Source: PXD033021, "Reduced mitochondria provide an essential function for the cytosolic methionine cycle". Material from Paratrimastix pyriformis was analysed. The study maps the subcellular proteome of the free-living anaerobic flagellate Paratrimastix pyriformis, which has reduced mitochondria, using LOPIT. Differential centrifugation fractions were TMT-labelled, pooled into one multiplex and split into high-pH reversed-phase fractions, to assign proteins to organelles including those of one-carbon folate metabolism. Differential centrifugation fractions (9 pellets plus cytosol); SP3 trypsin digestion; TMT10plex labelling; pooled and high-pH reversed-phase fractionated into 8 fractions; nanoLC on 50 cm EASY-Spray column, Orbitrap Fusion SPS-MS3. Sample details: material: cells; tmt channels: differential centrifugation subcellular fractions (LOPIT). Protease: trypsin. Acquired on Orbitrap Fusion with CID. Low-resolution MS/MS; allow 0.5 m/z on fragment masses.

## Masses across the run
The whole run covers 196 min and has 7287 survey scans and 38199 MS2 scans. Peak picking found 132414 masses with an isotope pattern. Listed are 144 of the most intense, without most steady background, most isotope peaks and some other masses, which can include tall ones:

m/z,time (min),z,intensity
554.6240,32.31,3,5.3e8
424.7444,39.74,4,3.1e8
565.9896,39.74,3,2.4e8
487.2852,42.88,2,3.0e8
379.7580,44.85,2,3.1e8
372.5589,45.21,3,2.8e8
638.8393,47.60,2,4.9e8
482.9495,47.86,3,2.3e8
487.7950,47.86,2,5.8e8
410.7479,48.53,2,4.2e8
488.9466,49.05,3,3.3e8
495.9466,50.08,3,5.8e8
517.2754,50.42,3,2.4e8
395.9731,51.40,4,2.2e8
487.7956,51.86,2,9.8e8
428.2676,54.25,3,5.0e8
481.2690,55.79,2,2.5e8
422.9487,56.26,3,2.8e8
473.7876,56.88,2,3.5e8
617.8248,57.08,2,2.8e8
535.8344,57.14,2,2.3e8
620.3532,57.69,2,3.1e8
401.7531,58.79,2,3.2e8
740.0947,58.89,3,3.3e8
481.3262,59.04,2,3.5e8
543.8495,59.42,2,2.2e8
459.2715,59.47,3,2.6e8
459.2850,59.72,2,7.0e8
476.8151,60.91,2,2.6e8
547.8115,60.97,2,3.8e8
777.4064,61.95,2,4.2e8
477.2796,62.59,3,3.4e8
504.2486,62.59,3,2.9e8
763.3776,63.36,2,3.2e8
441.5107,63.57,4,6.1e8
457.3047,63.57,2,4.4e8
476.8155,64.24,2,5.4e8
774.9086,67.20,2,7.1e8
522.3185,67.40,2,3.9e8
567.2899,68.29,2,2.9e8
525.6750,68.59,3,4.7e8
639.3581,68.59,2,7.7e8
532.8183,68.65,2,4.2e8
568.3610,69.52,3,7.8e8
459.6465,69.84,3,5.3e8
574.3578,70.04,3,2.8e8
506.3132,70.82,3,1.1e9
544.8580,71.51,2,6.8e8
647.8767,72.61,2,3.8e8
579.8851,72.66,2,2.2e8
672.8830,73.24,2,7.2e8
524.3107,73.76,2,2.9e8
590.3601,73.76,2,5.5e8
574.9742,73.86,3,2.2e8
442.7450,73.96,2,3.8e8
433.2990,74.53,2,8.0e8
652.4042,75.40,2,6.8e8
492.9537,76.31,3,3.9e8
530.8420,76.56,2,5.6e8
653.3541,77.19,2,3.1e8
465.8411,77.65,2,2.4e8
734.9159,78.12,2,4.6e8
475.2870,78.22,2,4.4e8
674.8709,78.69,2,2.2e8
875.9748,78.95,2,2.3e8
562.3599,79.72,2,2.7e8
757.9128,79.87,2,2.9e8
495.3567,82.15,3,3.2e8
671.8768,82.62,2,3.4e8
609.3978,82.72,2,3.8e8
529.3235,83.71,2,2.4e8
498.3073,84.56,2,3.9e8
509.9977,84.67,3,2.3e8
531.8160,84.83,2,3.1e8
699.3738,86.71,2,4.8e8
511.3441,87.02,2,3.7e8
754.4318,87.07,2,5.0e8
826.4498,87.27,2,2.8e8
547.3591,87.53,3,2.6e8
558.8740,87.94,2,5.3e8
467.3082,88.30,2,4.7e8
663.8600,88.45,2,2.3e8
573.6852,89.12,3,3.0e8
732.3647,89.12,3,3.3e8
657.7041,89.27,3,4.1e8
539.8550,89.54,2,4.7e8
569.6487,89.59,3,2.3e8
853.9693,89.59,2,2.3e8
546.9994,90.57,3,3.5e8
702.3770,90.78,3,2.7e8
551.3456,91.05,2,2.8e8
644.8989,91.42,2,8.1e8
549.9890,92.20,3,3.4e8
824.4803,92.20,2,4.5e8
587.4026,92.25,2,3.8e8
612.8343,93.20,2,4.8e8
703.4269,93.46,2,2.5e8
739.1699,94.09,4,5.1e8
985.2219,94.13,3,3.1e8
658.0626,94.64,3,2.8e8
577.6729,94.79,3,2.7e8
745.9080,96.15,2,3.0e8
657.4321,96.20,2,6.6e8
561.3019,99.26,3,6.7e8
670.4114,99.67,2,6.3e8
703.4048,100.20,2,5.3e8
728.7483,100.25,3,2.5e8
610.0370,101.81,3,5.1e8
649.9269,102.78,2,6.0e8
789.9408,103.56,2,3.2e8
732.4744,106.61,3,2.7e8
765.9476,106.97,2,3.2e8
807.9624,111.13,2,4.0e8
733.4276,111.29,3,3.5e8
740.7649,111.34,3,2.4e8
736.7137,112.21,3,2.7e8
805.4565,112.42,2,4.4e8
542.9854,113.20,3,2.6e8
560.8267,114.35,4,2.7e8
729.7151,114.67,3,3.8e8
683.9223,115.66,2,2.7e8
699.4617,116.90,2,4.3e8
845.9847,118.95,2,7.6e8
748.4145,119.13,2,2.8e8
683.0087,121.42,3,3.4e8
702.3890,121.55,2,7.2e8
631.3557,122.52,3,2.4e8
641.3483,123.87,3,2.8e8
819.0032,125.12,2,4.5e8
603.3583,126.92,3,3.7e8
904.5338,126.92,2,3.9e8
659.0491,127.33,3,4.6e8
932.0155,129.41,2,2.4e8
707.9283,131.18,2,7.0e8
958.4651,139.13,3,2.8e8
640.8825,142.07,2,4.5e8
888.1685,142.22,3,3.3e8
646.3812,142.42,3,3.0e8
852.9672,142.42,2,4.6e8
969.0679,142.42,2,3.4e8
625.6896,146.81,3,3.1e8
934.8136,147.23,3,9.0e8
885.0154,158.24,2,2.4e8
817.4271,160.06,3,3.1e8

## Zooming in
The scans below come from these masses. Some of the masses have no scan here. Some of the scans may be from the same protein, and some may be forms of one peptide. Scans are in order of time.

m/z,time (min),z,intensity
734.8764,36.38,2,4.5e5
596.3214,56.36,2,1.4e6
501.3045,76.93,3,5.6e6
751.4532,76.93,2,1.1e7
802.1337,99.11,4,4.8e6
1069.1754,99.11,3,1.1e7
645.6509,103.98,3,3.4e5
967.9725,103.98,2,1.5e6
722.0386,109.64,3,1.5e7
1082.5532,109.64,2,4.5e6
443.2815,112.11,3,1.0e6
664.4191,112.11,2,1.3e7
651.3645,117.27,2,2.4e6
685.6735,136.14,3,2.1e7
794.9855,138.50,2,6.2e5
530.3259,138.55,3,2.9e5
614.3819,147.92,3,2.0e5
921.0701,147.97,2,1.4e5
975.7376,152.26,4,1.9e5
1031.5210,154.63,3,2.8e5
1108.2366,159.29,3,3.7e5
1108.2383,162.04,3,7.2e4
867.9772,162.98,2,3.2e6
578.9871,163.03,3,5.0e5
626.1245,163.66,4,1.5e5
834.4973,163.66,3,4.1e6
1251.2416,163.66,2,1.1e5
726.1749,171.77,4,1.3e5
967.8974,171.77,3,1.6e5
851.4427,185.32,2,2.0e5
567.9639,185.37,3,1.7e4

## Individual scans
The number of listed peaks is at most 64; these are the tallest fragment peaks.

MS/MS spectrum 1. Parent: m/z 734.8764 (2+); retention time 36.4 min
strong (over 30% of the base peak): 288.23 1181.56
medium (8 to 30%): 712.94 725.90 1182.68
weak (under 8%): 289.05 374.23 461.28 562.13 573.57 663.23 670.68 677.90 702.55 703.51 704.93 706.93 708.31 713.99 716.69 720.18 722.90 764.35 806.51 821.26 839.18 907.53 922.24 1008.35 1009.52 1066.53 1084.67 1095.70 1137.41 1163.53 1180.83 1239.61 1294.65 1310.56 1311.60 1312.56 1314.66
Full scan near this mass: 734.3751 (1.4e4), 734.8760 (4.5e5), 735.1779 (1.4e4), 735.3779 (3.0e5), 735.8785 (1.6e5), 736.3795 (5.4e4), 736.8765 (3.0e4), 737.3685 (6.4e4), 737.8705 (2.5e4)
Assigned peaks: 288.23: y2 +IR, 663.23: b5, 764.35: b6 +T, 922.24: b8 +GT, 1009.52: b9 +S, 1066.53: b10 +G, 1181.56: b11 +D, 1294.65: b12 +I, 1163.53: b11-H2O, 725.90: prec-H2O++
Top hit: (+229.16)-GSSTTTGTSGDIR [99%]

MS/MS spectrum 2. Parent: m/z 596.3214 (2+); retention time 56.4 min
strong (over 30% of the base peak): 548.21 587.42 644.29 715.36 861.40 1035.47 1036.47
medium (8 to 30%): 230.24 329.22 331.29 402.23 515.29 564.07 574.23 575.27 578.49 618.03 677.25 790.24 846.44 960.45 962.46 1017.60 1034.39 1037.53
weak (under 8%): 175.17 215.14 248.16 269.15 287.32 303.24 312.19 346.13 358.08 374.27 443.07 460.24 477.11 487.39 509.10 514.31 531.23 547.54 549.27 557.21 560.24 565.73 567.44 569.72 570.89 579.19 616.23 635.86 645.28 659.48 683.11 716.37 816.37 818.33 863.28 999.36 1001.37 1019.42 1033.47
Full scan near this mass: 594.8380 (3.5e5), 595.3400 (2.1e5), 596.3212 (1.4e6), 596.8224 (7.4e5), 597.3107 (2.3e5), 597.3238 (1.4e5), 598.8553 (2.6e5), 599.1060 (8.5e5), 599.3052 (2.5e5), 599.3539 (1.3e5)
Assigned peaks: 175.17: y1 +R, 346.13: y3 +NG, 477.11: y4 +M, 548.21: y5 +A, 677.25: y6 +E, 790.24: y7 +I, 861.40: y8 +A, 331.29: b1 +(+229.16)-T, 402.23: b2 +A, 515.29: b3 +I, 644.29: b4 +E, 715.36: b5 +A, 846.44: b6 +M, 960.45: b7 +N, 1017.60: b8 +G, 215.14: y2-NH3, 460.24: y4-NH3, 531.23: y5-NH3, 303.24: a1, 374.27: a2, 487.39: a3, 587.42: prec-H2O++, 549.27: y5 iso1, 645.28: b4 iso1, 716.37: b5 iso1
Top hit: (+229.16)-TAIEAMNGR [99%]

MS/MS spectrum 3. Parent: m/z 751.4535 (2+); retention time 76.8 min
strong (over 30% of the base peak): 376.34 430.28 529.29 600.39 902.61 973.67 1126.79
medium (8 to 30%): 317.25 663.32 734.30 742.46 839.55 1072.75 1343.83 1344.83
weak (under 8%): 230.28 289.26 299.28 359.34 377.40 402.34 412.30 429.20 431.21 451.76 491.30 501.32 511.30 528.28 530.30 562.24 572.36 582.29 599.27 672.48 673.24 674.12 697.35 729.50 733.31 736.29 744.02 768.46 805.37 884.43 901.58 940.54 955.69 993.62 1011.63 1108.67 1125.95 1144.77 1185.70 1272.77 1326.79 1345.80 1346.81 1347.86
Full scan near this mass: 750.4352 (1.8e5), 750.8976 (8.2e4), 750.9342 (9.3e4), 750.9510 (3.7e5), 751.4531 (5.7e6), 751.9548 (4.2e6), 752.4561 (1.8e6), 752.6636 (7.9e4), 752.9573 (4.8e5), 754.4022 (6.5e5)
Assigned peaks: 376.34: y1 +K(+229.16), 491.30: y2 +D, 562.24: y3 +A, 663.32: y4 +T, 734.30: y5 +A, 805.37: y6 +A, 902.61: y7 +P, 973.67: y8 +A, 1072.75: y9 +V, 1185.70: y10 +L, 317.25: b1 +(+229.16)-S, 430.28: b2 +L, 529.29: b3 +V, 600.39: b4 +A, 697.35: b5 +P, 768.46: b6 +A, 839.55: b7 +A, 940.54: b8 +T, 1011.63: b9 +A, 1126.79: b10 +D, 884.43: y7-H2O, 955.69: y8-H2O, 412.30: b2-H2O, 289.26: a1, 402.34: a2, 501.32: a3, 572.36: a4, 742.46: prec-H2O++, 377.40: y1 iso1, 431.21: b2 iso1, 530.30: b3 iso1
Top hit: (+229.16)-SLVAPAATADK(+229.16) [99%]

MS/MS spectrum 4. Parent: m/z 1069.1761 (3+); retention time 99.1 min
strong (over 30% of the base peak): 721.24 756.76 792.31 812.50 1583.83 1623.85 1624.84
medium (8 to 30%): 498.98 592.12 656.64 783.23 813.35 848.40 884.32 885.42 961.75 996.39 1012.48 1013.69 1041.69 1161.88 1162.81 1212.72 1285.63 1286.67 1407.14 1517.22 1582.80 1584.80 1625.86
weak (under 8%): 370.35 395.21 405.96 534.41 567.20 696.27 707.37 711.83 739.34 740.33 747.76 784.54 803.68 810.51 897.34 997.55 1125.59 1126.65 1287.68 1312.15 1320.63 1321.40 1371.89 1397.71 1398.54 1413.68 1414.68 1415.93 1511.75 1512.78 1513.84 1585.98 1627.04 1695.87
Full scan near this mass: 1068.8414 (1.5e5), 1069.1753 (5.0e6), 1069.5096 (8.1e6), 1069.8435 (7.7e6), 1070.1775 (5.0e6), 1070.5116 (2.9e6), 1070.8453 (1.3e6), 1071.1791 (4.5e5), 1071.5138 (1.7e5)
Assigned peaks: 395.21: y3 +GYR, 567.20: y5 +TA, 696.27: y6 +E, 884.32: y8 +TS, 1012.48: y9 +Q, 1125.59: y10 +I, 1285.63: y11 +C(+57.02), 1413.68: y12 +Q, 707.37: y12++, 1623.85: y14 +PL, 812.50: y14++, 848.40: y15++ +A, 1162.81: y21++, 739.34: b4, 370.35: b4++, 810.51: b5 +A, 405.96: b5++, 996.39: b7 +AD, 498.98: b7++, 534.41: b8++ +A, 592.12: b9++ +D, 656.64: b10++ +E, 721.24: b11++ +E, 1511.75: b12 +A, 756.76: b12++, 1582.80: b13 +A, 792.31: b13++, 1161.88: b19++, 740.33: b4 iso1, 885.42: y8 iso1, 997.55: b7 iso1, 1126.65: y10 iso1, 1286.67: y11 iso1
Top hit: (+229.16)-VC(+57.02)LHAADADEEAAPLQC(+57.02)IQTSETAGYR [99%]

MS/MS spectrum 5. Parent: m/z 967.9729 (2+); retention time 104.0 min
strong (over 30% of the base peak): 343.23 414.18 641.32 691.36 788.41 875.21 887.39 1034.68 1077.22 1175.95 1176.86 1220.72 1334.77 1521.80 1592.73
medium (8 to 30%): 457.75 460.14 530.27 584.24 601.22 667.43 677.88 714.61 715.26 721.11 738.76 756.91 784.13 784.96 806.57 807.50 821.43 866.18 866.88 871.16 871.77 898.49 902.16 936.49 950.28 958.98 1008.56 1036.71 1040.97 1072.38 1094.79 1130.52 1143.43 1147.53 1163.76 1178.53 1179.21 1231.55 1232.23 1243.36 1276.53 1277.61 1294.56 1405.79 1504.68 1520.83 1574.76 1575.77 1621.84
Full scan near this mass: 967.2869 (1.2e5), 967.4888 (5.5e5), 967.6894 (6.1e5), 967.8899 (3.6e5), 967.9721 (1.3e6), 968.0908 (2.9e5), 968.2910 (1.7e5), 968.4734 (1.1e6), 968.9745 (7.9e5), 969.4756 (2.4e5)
Assigned peaks: 343.23: y3 +PAR, 414.18: y4 +A, 641.32: y7 +GGL, 788.41: y8 +F, 887.39: y9 +V, 1034.68: y10 +F, 1163.76: y11 +E, 1220.72: y12 +G, 1334.77: y13 +N, 1405.79: y14 +A, 1520.83: y15 +D, 1621.84: y16 +T, 530.27: b5, 601.22: b6 +A, 715.26: b7 +N, 1147.53: b11, 1294.56: b12 +F, 1521.80: b15 +GGL, 1592.73: b16 +A, 902.16: y18-H2O++, 584.24: b6-NH3, 1130.52: b11-NH3, 1276.53: b12-H2O, 1504.68: b15-NH3, 1574.76: b16-H2O, 1575.77: b16-NH3, 958.98: prec-H2O++
Top hit: NAQTDANGEFVFGGLAPAR [99%]

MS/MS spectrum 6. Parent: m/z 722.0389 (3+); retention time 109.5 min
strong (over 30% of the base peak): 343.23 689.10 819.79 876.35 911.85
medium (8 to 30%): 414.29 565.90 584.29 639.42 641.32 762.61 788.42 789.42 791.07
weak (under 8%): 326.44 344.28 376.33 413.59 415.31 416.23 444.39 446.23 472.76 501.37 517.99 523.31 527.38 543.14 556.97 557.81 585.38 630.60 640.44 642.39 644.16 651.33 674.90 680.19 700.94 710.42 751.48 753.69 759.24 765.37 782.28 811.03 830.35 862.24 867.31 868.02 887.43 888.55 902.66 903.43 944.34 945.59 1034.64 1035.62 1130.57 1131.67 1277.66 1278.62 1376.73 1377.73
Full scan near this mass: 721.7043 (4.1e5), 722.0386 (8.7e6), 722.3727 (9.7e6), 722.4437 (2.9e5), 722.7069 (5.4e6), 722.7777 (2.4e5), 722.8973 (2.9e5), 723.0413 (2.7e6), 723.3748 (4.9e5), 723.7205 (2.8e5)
Compared with scan 5, the neutral mass is about 229.16 Da heavier. The peaks in common include scan 5's y3, y4, y7, y8, y9 and y10. Shifted by that mass: scan 5's b6 to 830.35, b11 to 1376.73.
Assigned peaks: 343.23: y3 +PAR, 414.29: y4 +A, 527.38: y5 +L, 584.29: y6 +G, 641.32: y7 +G, 788.42: y8 +F, 887.43: y9 +V, 1034.64: y10 +F, 344.28: b1 +(+229.16)-N, 415.31: b2 +A, 830.35: b6, 1130.57: b9 +NGE, 565.90: b9++, 1277.66: b10 +F, 639.42: b10++, 1376.73: b11 +V, 689.10: b11++, 762.61: b12++ +F, 791.07: b13++ +G, 819.79: b14++ +G, 876.35: b15++ +L, 911.85: b16++ +A, 556.97: b9-H2O++, 416.23: b2 iso1, 585.38: y6 iso1, 642.39: y7 iso1, 789.42: y8 iso1, 1035.62: y10 iso1, 1131.67: b9 iso1, 1278.62: b10 iso1, 1377.73: b11 iso1
Top hit: (+229.16)-NAQTDANGEFVFGGLAPAR [99%]

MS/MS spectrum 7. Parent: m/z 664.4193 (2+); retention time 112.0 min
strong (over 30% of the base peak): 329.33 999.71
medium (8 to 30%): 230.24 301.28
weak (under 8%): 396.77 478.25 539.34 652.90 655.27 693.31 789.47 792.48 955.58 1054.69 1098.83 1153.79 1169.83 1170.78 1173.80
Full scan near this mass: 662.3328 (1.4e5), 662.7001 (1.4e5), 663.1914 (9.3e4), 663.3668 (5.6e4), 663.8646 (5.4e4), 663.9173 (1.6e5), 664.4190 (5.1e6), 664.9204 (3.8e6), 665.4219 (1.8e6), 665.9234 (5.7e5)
Assigned peaks: 789.47: y7, 999.71: y9 +PL, 329.33: b1 +(+229.16)-V, 539.34: b3 +PL, 792.48: b6 +PGV, 955.58: b7 +Y, 1054.69: b8 +V, 1153.79: b9 +V, 301.28: a1
Top hit: (+229.16)-VPLPGVYVVR [99%]

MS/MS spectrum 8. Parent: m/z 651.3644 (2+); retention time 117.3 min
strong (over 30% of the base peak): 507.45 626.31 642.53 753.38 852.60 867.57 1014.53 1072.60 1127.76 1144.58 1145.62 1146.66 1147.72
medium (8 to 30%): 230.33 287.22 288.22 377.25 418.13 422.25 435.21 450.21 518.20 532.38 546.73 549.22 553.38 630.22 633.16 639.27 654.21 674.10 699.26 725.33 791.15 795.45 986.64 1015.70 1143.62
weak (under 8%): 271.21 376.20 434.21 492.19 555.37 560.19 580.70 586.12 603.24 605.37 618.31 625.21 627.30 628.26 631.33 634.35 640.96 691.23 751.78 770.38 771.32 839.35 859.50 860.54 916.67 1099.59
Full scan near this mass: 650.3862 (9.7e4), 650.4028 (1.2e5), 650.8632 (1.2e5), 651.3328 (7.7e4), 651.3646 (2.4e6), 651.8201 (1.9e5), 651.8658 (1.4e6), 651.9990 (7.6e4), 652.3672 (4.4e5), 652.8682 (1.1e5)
Assigned peaks: 435.21: y3 +FLR, 549.22: y4 +N, 795.45: y6 +FV, 852.60: y7 +G, 287.22: b1 +(+229.16)-G, 450.21: b2 +Y, 507.45: b3 +G, 654.21: b4 +F, 753.38: b5 +V, 867.57: b6 +N, 1014.53: b7 +F, 1127.76: b8 +L, 271.21: y2-NH3, 532.38: y4-NH3, 422.25: a2, 986.64: a7, 1099.59: a8, 642.53: prec-H2O++
Top hit: (+229.16)-GYGFVNFLR [99%]

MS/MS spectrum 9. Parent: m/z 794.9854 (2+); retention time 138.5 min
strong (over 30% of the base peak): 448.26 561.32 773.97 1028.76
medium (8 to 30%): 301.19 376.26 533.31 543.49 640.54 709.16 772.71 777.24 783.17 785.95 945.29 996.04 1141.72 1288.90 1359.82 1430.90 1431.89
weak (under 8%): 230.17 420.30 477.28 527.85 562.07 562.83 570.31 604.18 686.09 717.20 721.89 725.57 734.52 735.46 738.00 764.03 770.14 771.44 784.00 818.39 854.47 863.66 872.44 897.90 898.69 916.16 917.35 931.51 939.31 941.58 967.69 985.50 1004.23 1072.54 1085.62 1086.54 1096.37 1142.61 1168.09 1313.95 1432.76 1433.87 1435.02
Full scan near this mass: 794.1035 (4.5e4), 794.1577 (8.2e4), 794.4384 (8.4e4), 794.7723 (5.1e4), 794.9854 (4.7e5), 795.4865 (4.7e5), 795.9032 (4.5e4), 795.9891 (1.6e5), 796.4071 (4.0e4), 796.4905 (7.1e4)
Assigned peaks: 818.39: y7, 931.51: y8 +L, 1028.76: y9 +P, 1141.72: y10 +L, 1288.90: y11 +F, 301.19: b1 +(+229.16)-A, 448.26: b2 +F, 561.32: b3 +L, 771.44: b5 +PL, 872.44: b6 +T, 985.50: b7 +L, 1072.54: b8 +S, 854.47: b6-H2O, 967.69: b7-H2O, 420.30: a2, 533.31: a3, 785.95: prec-H2O++, 1142.61: y10 iso1
Top hit: (+229.16)-AFLPLTLSLQTR [99%]

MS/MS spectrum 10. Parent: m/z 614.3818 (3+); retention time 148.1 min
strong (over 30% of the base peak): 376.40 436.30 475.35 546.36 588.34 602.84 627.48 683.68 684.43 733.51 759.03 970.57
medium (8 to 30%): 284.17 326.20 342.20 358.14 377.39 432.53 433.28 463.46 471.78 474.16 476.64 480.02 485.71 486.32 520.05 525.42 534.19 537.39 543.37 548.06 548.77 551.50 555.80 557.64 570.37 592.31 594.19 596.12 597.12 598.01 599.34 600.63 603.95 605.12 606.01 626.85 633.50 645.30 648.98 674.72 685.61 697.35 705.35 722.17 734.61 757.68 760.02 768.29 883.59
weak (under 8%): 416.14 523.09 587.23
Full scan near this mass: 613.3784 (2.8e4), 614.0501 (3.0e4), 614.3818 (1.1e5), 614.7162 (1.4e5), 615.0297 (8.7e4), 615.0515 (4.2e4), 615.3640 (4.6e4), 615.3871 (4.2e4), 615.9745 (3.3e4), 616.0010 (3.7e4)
Assigned peaks: 376.40: y1 +K(+229.16), 475.35: y2 +V, 588.34: y3 +L, 436.30: y5++ +PW, 480.02: y6++ +S, 537.39: y7++ +D, 697.35: b5, 883.59: b7 +AD, 970.57: b8 +S, 485.71: b8++, 627.48: b10++ +PW, 683.68: b11++ +L, 733.51: b12++ +V, 570.37: y3-H2O, 377.39: y1 iso1
Top hit: (+229.16)-AILGLADSPWLVK(+229.16) [95%]

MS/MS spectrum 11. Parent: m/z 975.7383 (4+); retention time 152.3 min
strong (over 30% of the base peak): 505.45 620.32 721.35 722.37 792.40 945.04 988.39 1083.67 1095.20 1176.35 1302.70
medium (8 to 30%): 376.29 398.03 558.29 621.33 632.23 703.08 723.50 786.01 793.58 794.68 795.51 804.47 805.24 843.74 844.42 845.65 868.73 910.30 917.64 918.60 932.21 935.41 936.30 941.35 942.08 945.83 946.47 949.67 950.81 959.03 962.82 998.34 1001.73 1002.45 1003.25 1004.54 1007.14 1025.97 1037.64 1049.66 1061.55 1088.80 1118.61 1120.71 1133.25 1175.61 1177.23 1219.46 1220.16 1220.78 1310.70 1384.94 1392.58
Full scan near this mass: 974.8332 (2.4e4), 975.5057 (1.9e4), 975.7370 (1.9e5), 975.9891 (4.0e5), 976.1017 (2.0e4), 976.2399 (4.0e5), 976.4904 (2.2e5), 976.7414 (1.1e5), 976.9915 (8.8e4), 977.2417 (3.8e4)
Assigned peaks: 376.29: y1 +K(+229.16), 505.45: y2 +E, 620.32: y3 +D, 792.40: y5 +AT, 804.47: y13++, 558.29: b4, 1118.61: b9, 945.04: b17++, 1001.73: b18++ +L, 1175.61: b21++ +YQG, 721.35: y4 or b5, 621.33: y3 iso1, 793.58: y5 iso1
Top hit: (+229.16)-GSLAYPNGEPASDVVMALYQGSSLQDEVATDEK(+229.16) [90%]

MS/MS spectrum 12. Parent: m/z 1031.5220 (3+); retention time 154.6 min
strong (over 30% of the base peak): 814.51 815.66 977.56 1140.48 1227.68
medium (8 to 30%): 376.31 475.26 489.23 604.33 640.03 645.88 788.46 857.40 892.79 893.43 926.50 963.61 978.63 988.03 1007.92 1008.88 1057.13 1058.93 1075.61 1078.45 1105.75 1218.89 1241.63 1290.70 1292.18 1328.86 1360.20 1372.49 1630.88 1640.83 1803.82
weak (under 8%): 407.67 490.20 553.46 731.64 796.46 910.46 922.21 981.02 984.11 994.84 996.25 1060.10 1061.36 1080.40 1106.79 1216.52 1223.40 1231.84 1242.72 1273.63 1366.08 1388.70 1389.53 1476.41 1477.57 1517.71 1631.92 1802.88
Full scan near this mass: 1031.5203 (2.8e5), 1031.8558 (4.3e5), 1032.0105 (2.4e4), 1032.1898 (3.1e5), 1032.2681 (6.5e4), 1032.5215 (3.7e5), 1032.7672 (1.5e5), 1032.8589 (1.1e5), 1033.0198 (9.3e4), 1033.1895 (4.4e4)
Assigned peaks: 376.31: y1 +K(+229.16), 475.26: y2 +V, 604.33: y3 +E, 814.51: y5 +PI, 407.67: y5++, 977.56: y6 +Y, 489.23: y6++, 1105.75: y7 +Q, 553.46: y7++, 1290.70: y9 +GQ, 645.88: y9++, 788.46: y12++ +LTA, 926.50: y14++ +FE, 1007.92: y15++ +Y, 1078.45: b9, 1241.63: b10 +Y, 1388.70: b11 +F, 1517.71: b12 +E, 1802.88: b15 +LTA, 1058.93: b18++ +GQQ, 1140.48: b19++ +Y, 796.46: y5-H2O, 1273.63: y9-NH3, 1061.36: b9-NH3, 857.40: b14-H2O++, 815.66: y5 iso1, 978.63: y6 iso1, 1106.79: y7 iso1, 1242.72: b10 iso1, 1389.53: b11 iso1
Top hit: EYAFEPNNLYFELTAGQQYPIEVK(+229.16) [99%]

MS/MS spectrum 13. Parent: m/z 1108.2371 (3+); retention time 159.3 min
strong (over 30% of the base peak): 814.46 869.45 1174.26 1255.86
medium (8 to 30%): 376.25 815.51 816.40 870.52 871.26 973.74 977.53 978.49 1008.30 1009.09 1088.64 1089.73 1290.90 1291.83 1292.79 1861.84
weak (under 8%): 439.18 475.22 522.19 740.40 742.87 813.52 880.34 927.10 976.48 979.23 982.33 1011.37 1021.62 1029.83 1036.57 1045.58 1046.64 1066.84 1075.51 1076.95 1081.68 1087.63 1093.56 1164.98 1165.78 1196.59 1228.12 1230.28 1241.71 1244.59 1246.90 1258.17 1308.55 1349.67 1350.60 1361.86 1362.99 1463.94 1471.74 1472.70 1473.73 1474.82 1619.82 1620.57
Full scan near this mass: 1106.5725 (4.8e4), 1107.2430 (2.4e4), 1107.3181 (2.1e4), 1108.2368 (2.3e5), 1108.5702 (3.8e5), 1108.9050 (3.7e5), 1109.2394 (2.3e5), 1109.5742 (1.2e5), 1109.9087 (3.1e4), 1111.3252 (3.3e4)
Against scan 12, the neutral mass is about 230.15 Da heavier. The peaks in common include that scan's y1, y2, y5, y6 and y15++. Shifted by that mass: that scan's b9 to 1308.55, b10 to 1471.74.
Assigned peaks: 376.25: y1 +K(+229.16), 475.22: y2 +V, 814.46: y5 +PIE, 977.53: y6 +Y, 1361.86: y10, 1008.30: y15++, 1228.12: y19++, 522.19: b2 +(+229.16)-EY, 740.40: b4 +AF, 869.45: b5 +E, 1308.55: b9, 1471.74: b10 +Y, 1045.58: b16++, 1087.63: y7-H2O, 1088.64: y7-NH3, 1036.57: b16-H2O++, 815.51: y5 iso1, 870.52: b5 iso1, 1362.99: y10 iso1, 1472.70: b10 iso1
Top hit: (+229.16)-EYAFEPN(+0.98)NLYFELTAGQQYPIEVK(+229.16) [70%] / (+229.16)-EYAFEPNN(+0.98)LYFELTAGQQYPIEVK(+229.16) [25%]

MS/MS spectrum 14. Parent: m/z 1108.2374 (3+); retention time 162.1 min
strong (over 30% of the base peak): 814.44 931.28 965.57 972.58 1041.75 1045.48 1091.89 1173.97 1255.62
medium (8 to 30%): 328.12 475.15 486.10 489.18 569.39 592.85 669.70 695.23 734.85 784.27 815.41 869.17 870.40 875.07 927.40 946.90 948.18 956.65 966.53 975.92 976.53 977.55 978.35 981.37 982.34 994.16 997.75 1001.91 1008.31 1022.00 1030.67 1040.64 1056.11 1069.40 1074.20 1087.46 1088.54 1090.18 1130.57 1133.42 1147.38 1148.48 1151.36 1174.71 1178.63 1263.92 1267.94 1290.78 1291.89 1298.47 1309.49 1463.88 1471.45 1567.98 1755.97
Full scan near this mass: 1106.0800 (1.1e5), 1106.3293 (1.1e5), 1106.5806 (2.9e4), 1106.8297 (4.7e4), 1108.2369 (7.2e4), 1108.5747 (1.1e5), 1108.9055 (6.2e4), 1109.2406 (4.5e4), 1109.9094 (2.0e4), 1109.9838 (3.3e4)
Assigned peaks: 814.44: y5, 977.55: y6 +Y, 1290.78: y9 +GQQ, 931.28: b13++, 981.37: b14++ +T, 1045.48: b16++ +AG, 1173.97: b18++ +QQ, 972.58: b14-H2O++, 1008.31: y15++ or b15-H2O++, 815.41: y5 iso1
Top hit: (+229.16)-EYAFEPNN(+0.98)LYFELTAGQQYPIEVK(+229.16) [35%] / (+229.16)-EYAFEPN(+0.98)NLYFELTAGQQYPIEVK(+229.16) [30%]

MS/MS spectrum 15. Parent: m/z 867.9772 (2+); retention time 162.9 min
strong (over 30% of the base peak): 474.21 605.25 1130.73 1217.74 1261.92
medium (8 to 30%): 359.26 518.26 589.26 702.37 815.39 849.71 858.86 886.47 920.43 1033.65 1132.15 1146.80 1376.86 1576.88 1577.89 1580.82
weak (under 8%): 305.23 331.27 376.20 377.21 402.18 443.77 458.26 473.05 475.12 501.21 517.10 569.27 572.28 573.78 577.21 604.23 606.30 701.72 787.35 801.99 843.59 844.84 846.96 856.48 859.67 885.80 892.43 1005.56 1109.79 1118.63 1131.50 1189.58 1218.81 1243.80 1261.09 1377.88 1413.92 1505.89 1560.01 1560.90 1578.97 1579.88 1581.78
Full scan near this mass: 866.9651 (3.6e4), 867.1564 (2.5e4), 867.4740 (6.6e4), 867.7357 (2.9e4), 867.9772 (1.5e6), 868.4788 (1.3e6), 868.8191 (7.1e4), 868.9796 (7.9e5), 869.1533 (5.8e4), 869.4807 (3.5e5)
Assigned peaks: 518.26: y4, 589.26: y5 +A, 849.71: y7 +FL, 920.43: y8 +A, 1130.73: y10 +PL, 1261.92: y11 +M, 1376.86: y12 +D, 359.26: b1 +(+229.16)-E, 474.21: b2 +D, 605.25: b3 +M, 815.39: b5 +PL, 886.47: b6 +A, 1146.80: b8 +FL, 1217.74: b9 +A, 1413.92: b11 +PV, 1560.90: b12 +F, 501.21: y4-NH3, 572.28: y5-NH3, 331.27: a1, 577.21: a3, 787.35: a5, 1005.56: a7, 702.37: b4 or y6, 1033.65: y9 or b7, 858.86: prec-H2O++, 475.12: b2 iso1, 606.30: b3 iso1, 1218.81: b9 iso1, 1377.88: y12 iso1
Top hit: (+229.16)-EDMPLAFLAPVFR [99%]

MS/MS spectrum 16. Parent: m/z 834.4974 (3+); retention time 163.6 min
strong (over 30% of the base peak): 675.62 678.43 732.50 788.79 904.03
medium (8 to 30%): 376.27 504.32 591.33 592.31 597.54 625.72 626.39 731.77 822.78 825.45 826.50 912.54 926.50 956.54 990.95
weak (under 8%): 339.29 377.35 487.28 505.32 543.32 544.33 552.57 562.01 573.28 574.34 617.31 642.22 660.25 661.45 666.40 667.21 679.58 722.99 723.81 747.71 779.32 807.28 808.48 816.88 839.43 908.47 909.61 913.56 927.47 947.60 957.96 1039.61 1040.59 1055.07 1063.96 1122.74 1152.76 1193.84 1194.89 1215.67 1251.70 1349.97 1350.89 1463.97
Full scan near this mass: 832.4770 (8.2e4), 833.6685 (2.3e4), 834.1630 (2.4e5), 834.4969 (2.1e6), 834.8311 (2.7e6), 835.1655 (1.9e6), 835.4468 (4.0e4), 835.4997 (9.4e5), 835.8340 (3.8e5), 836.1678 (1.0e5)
Assigned peaks: 376.27: y1 +K(+229.16), 504.32: y2 +Q, 591.33: y3 +S, 678.43: y4 +S, 825.45: y5 +F, 926.50: y6 +T, 1039.61: y7 +L, 1152.76: y8 +L, 1251.70: y9 +V, 543.32: b3 +(+229.16)-VTL, 912.54: b7, 1122.74: b9 +PL, 1193.84: b10 +A, 597.54: b10++, 625.72: b11++ +G, 675.62: b12++ +V, 731.77: b13++ +L, 788.79: b14++ +L, 956.54: b17++ +TFS, 487.28: y2-NH3, 573.28: y3-H2O, 661.45: y4-NH3, 908.47: y6-H2O, 666.40: b12-H2O++, 722.99: b13-H2O++, 904.03: b16-H2O++, 990.95: b18-H2O++ or b18-NH3++, 377.35: y1 iso1, 505.32: y2 iso1, 544.33: b3 iso1, 592.31: y3 iso1, 679.58: y4 iso1, 826.50: y5 iso1, 913.56: b7 iso1, 927.47: y6 iso1, 1040.59: y7 iso1, 1194.89: b10 iso1
Top hit: (+229.16)-VTLPNGTPLAGVLLTFSSQK(+229.16) [99%]

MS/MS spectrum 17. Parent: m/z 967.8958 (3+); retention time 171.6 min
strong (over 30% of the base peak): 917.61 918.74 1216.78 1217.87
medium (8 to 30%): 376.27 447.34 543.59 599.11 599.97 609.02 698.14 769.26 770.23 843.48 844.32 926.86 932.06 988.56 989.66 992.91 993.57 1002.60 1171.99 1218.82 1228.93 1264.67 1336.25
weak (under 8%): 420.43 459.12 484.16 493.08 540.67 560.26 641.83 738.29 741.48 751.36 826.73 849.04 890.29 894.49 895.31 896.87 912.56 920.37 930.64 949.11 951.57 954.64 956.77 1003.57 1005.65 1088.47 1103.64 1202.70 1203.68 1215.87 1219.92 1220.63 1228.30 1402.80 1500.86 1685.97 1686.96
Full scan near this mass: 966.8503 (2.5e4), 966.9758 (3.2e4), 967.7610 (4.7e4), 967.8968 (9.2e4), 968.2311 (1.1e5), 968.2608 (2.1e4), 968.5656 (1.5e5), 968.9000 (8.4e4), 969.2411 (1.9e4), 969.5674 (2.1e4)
Assigned peaks: 376.27: y1 +K(+229.16), 447.34: y2 +A, 560.26: y3 +I, 917.61: y6 +PFL, 988.56: y7 +A, 1202.70: y9 +DV, 1402.80: y11 +AE, 751.36: y12++ +V, 1685.97: y14 +PS, 843.48: y14++, 1002.60: b7, 1103.64: b8 +T, 1216.78: b9 +I, 609.02: b9++, 992.91: b17++, 1171.99: b20++ +PFL, 1228.30: b21++ +I, 741.48: b12-H2O++, 918.74: y6 iso1, 1003.57: b7 iso1, 1203.68: y9 iso1, 1217.87: b9 iso1, 1686.96: y14 iso1
Top hit: (+229.16)-AVPLQTYTIPSVAEDVAPFLIAK(+229.16) [99%]

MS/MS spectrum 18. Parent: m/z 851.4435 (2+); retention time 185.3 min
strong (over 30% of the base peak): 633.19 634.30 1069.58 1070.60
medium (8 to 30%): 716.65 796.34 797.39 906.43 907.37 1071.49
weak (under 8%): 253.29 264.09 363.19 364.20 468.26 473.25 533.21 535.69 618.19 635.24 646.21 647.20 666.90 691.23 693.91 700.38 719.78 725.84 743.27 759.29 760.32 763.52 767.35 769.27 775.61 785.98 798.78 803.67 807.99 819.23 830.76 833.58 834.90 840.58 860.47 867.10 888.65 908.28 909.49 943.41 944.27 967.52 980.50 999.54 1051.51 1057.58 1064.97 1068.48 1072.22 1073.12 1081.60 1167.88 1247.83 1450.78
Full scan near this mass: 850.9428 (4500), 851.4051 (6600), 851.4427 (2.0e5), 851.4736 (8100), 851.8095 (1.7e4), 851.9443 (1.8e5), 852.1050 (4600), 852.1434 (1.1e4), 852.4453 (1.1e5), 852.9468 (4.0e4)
Assigned peaks: 633.19: y6, 796.34: y7 +Y, 943.41: y8 +F, 646.21: b4, 759.29: b5 +L, 906.43: b6 +F, 1069.58: b7 +Y, 944.27: y8 iso1
Top hit: (+229.16)-DMGLLFYPPSVSF [99%]

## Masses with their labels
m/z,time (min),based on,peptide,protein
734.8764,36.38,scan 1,(+229.16)-GSSTTTGTSGDIR,Nodal modulator 3 (A0ABQ8UQM5)
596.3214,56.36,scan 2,(+229.16)-TAIEAMNGR,CRE-EXC-7 protein (A0ABQ8UJL3)
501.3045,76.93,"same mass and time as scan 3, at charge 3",(+229.16)-SLVAPAATADK(+229.16),Nodal modulator 3 (A0ABQ8UQM5)
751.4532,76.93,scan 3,(+229.16)-SLVAPAATADK(+229.16),Nodal modulator 3 (A0ABQ8UQM5)
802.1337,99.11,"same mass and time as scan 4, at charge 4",(+229.16)-VC(+57.02)LHAADADEEAAPLQC(+57.02)IQTSETAGYR,Nodal modulator 3 (A0ABQ8UQM5)
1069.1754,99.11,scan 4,(+229.16)-VC(+57.02)LHAADADEEAAPLQC(+57.02)IQTSETAGYR,Nodal modulator 3 (A0ABQ8UQM5)
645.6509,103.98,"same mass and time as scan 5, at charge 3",NAQTDANGEFVFGGLAPAR,Nodal modulator 3 (A0ABQ8UQM5)
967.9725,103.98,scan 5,NAQTDANGEFVFGGLAPAR,Nodal modulator 3 (A0ABQ8UQM5)
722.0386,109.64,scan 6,(+229.16)-NAQTDANGEFVFGGLAPAR,Nodal modulator 3 (A0ABQ8UQM5)
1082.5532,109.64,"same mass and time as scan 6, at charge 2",(+229.16)-NAQTDANGEFVFGGLAPAR,Nodal modulator 3 (A0ABQ8UQM5)
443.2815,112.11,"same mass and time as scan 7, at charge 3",(+229.16)-VPLPGVYVVR,Nodal modulator 3 (A0ABQ8UQM5)
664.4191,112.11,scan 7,(+229.16)-VPLPGVYVVR,Nodal modulator 3 (A0ABQ8UQM5)
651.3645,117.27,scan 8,(+229.16)-GYGFVNFLR,CRE-EXC-7 protein (A0ABQ8UJL3)
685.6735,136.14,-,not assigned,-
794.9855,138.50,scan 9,(+229.16)-AFLPLTLSLQTR,Nodal modulator 3 (A0ABQ8UQM5)
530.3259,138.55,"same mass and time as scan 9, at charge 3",(+229.16)-AFLPLTLSLQTR,Nodal modulator 3 (A0ABQ8UQM5)
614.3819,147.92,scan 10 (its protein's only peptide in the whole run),(+229.16)-AILGLADSPWLVK(+229.16),non-specific serine/threonine protein kinase (A0ABQ8UUB3) (rests on one peptide)
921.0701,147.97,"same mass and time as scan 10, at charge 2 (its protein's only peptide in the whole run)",(+229.16)-AILGLADSPWLVK(+229.16),non-specific serine/threonine protein kinase (A0ABQ8UUB3) (rests on one peptide)
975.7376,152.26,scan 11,(+229.16)-GSLAYPNGEPASDVVMALYQGSSLQDEVATDEK(+229.16),Nodal modulator 3 (A0ABQ8UQM5)
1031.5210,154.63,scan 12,EYAFEPNNLYFELTAGQQYPIEVK(+229.16),Nodal modulator 3 (A0ABQ8UQM5)
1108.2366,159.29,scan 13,(+229.16)-EYAFEPN(+0.98)NLYFELTAGQQYPIEVK(+229.16) (site uncertain),Nodal modulator 3 (A0ABQ8UQM5)
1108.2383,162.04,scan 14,(+229.16)-EYAFEPNN(+0.98)LYFELTAGQQYPIEVK(+229.16) (only a guess),"Nodal modulator 3 (A0ABQ8UQM5), if the peptide is right"
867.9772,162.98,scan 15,(+229.16)-EDMPLAFLAPVFR,Nodal modulator 3 (A0ABQ8UQM5)
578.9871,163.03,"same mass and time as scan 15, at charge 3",(+229.16)-EDMPLAFLAPVFR,Nodal modulator 3 (A0ABQ8UQM5)
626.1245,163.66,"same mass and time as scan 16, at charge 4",(+229.16)-VTLPNGTPLAGVLLTFSSQK(+229.16),Nodal modulator 3 (A0ABQ8UQM5)
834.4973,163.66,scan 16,(+229.16)-VTLPNGTPLAGVLLTFSSQK(+229.16),Nodal modulator 3 (A0ABQ8UQM5)
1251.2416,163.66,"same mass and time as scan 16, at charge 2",(+229.16)-VTLPNGTPLAGVLLTFSSQK(+229.16),Nodal modulator 3 (A0ABQ8UQM5)
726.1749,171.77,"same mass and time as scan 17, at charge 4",(+229.16)-AVPLQTYTIPSVAEDVAPFLIAK(+229.16),Nodal modulator 3 (A0ABQ8UQM5)
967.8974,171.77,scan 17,(+229.16)-AVPLQTYTIPSVAEDVAPFLIAK(+229.16),Nodal modulator 3 (A0ABQ8UQM5)
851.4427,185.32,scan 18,(+229.16)-DMGLLFYPPSVSF,Nodal modulator 3 (A0ABQ8UQM5)
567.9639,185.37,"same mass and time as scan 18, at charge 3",(+229.16)-DMGLLFYPPSVSF,Nodal modulator 3 (A0ABQ8UQM5)

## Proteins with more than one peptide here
- Scans 1, 3, 4, 5, 6, 7, 9, 11, 12, 13, 15, 16, 17 and 18: 12 peptides of Nodal modulator 3 (PAPYR_3891, A0ABQ8UQM5). These scans cover residues 715-738, 769-795, 841-860, 865-883, 892-915, 925-957, 1042-1074, 1101-1112, 1148-1160 and 1194-1206 of its 1213 residues. Scan 14 may belong here too.
- Scans 2 and 8: 2 peptides of CRE-EXC-7 protein (PAPYR_4709, A0ABQ8UJL3). These scans cover residues 84-92 and 418-426 of its 461 residues.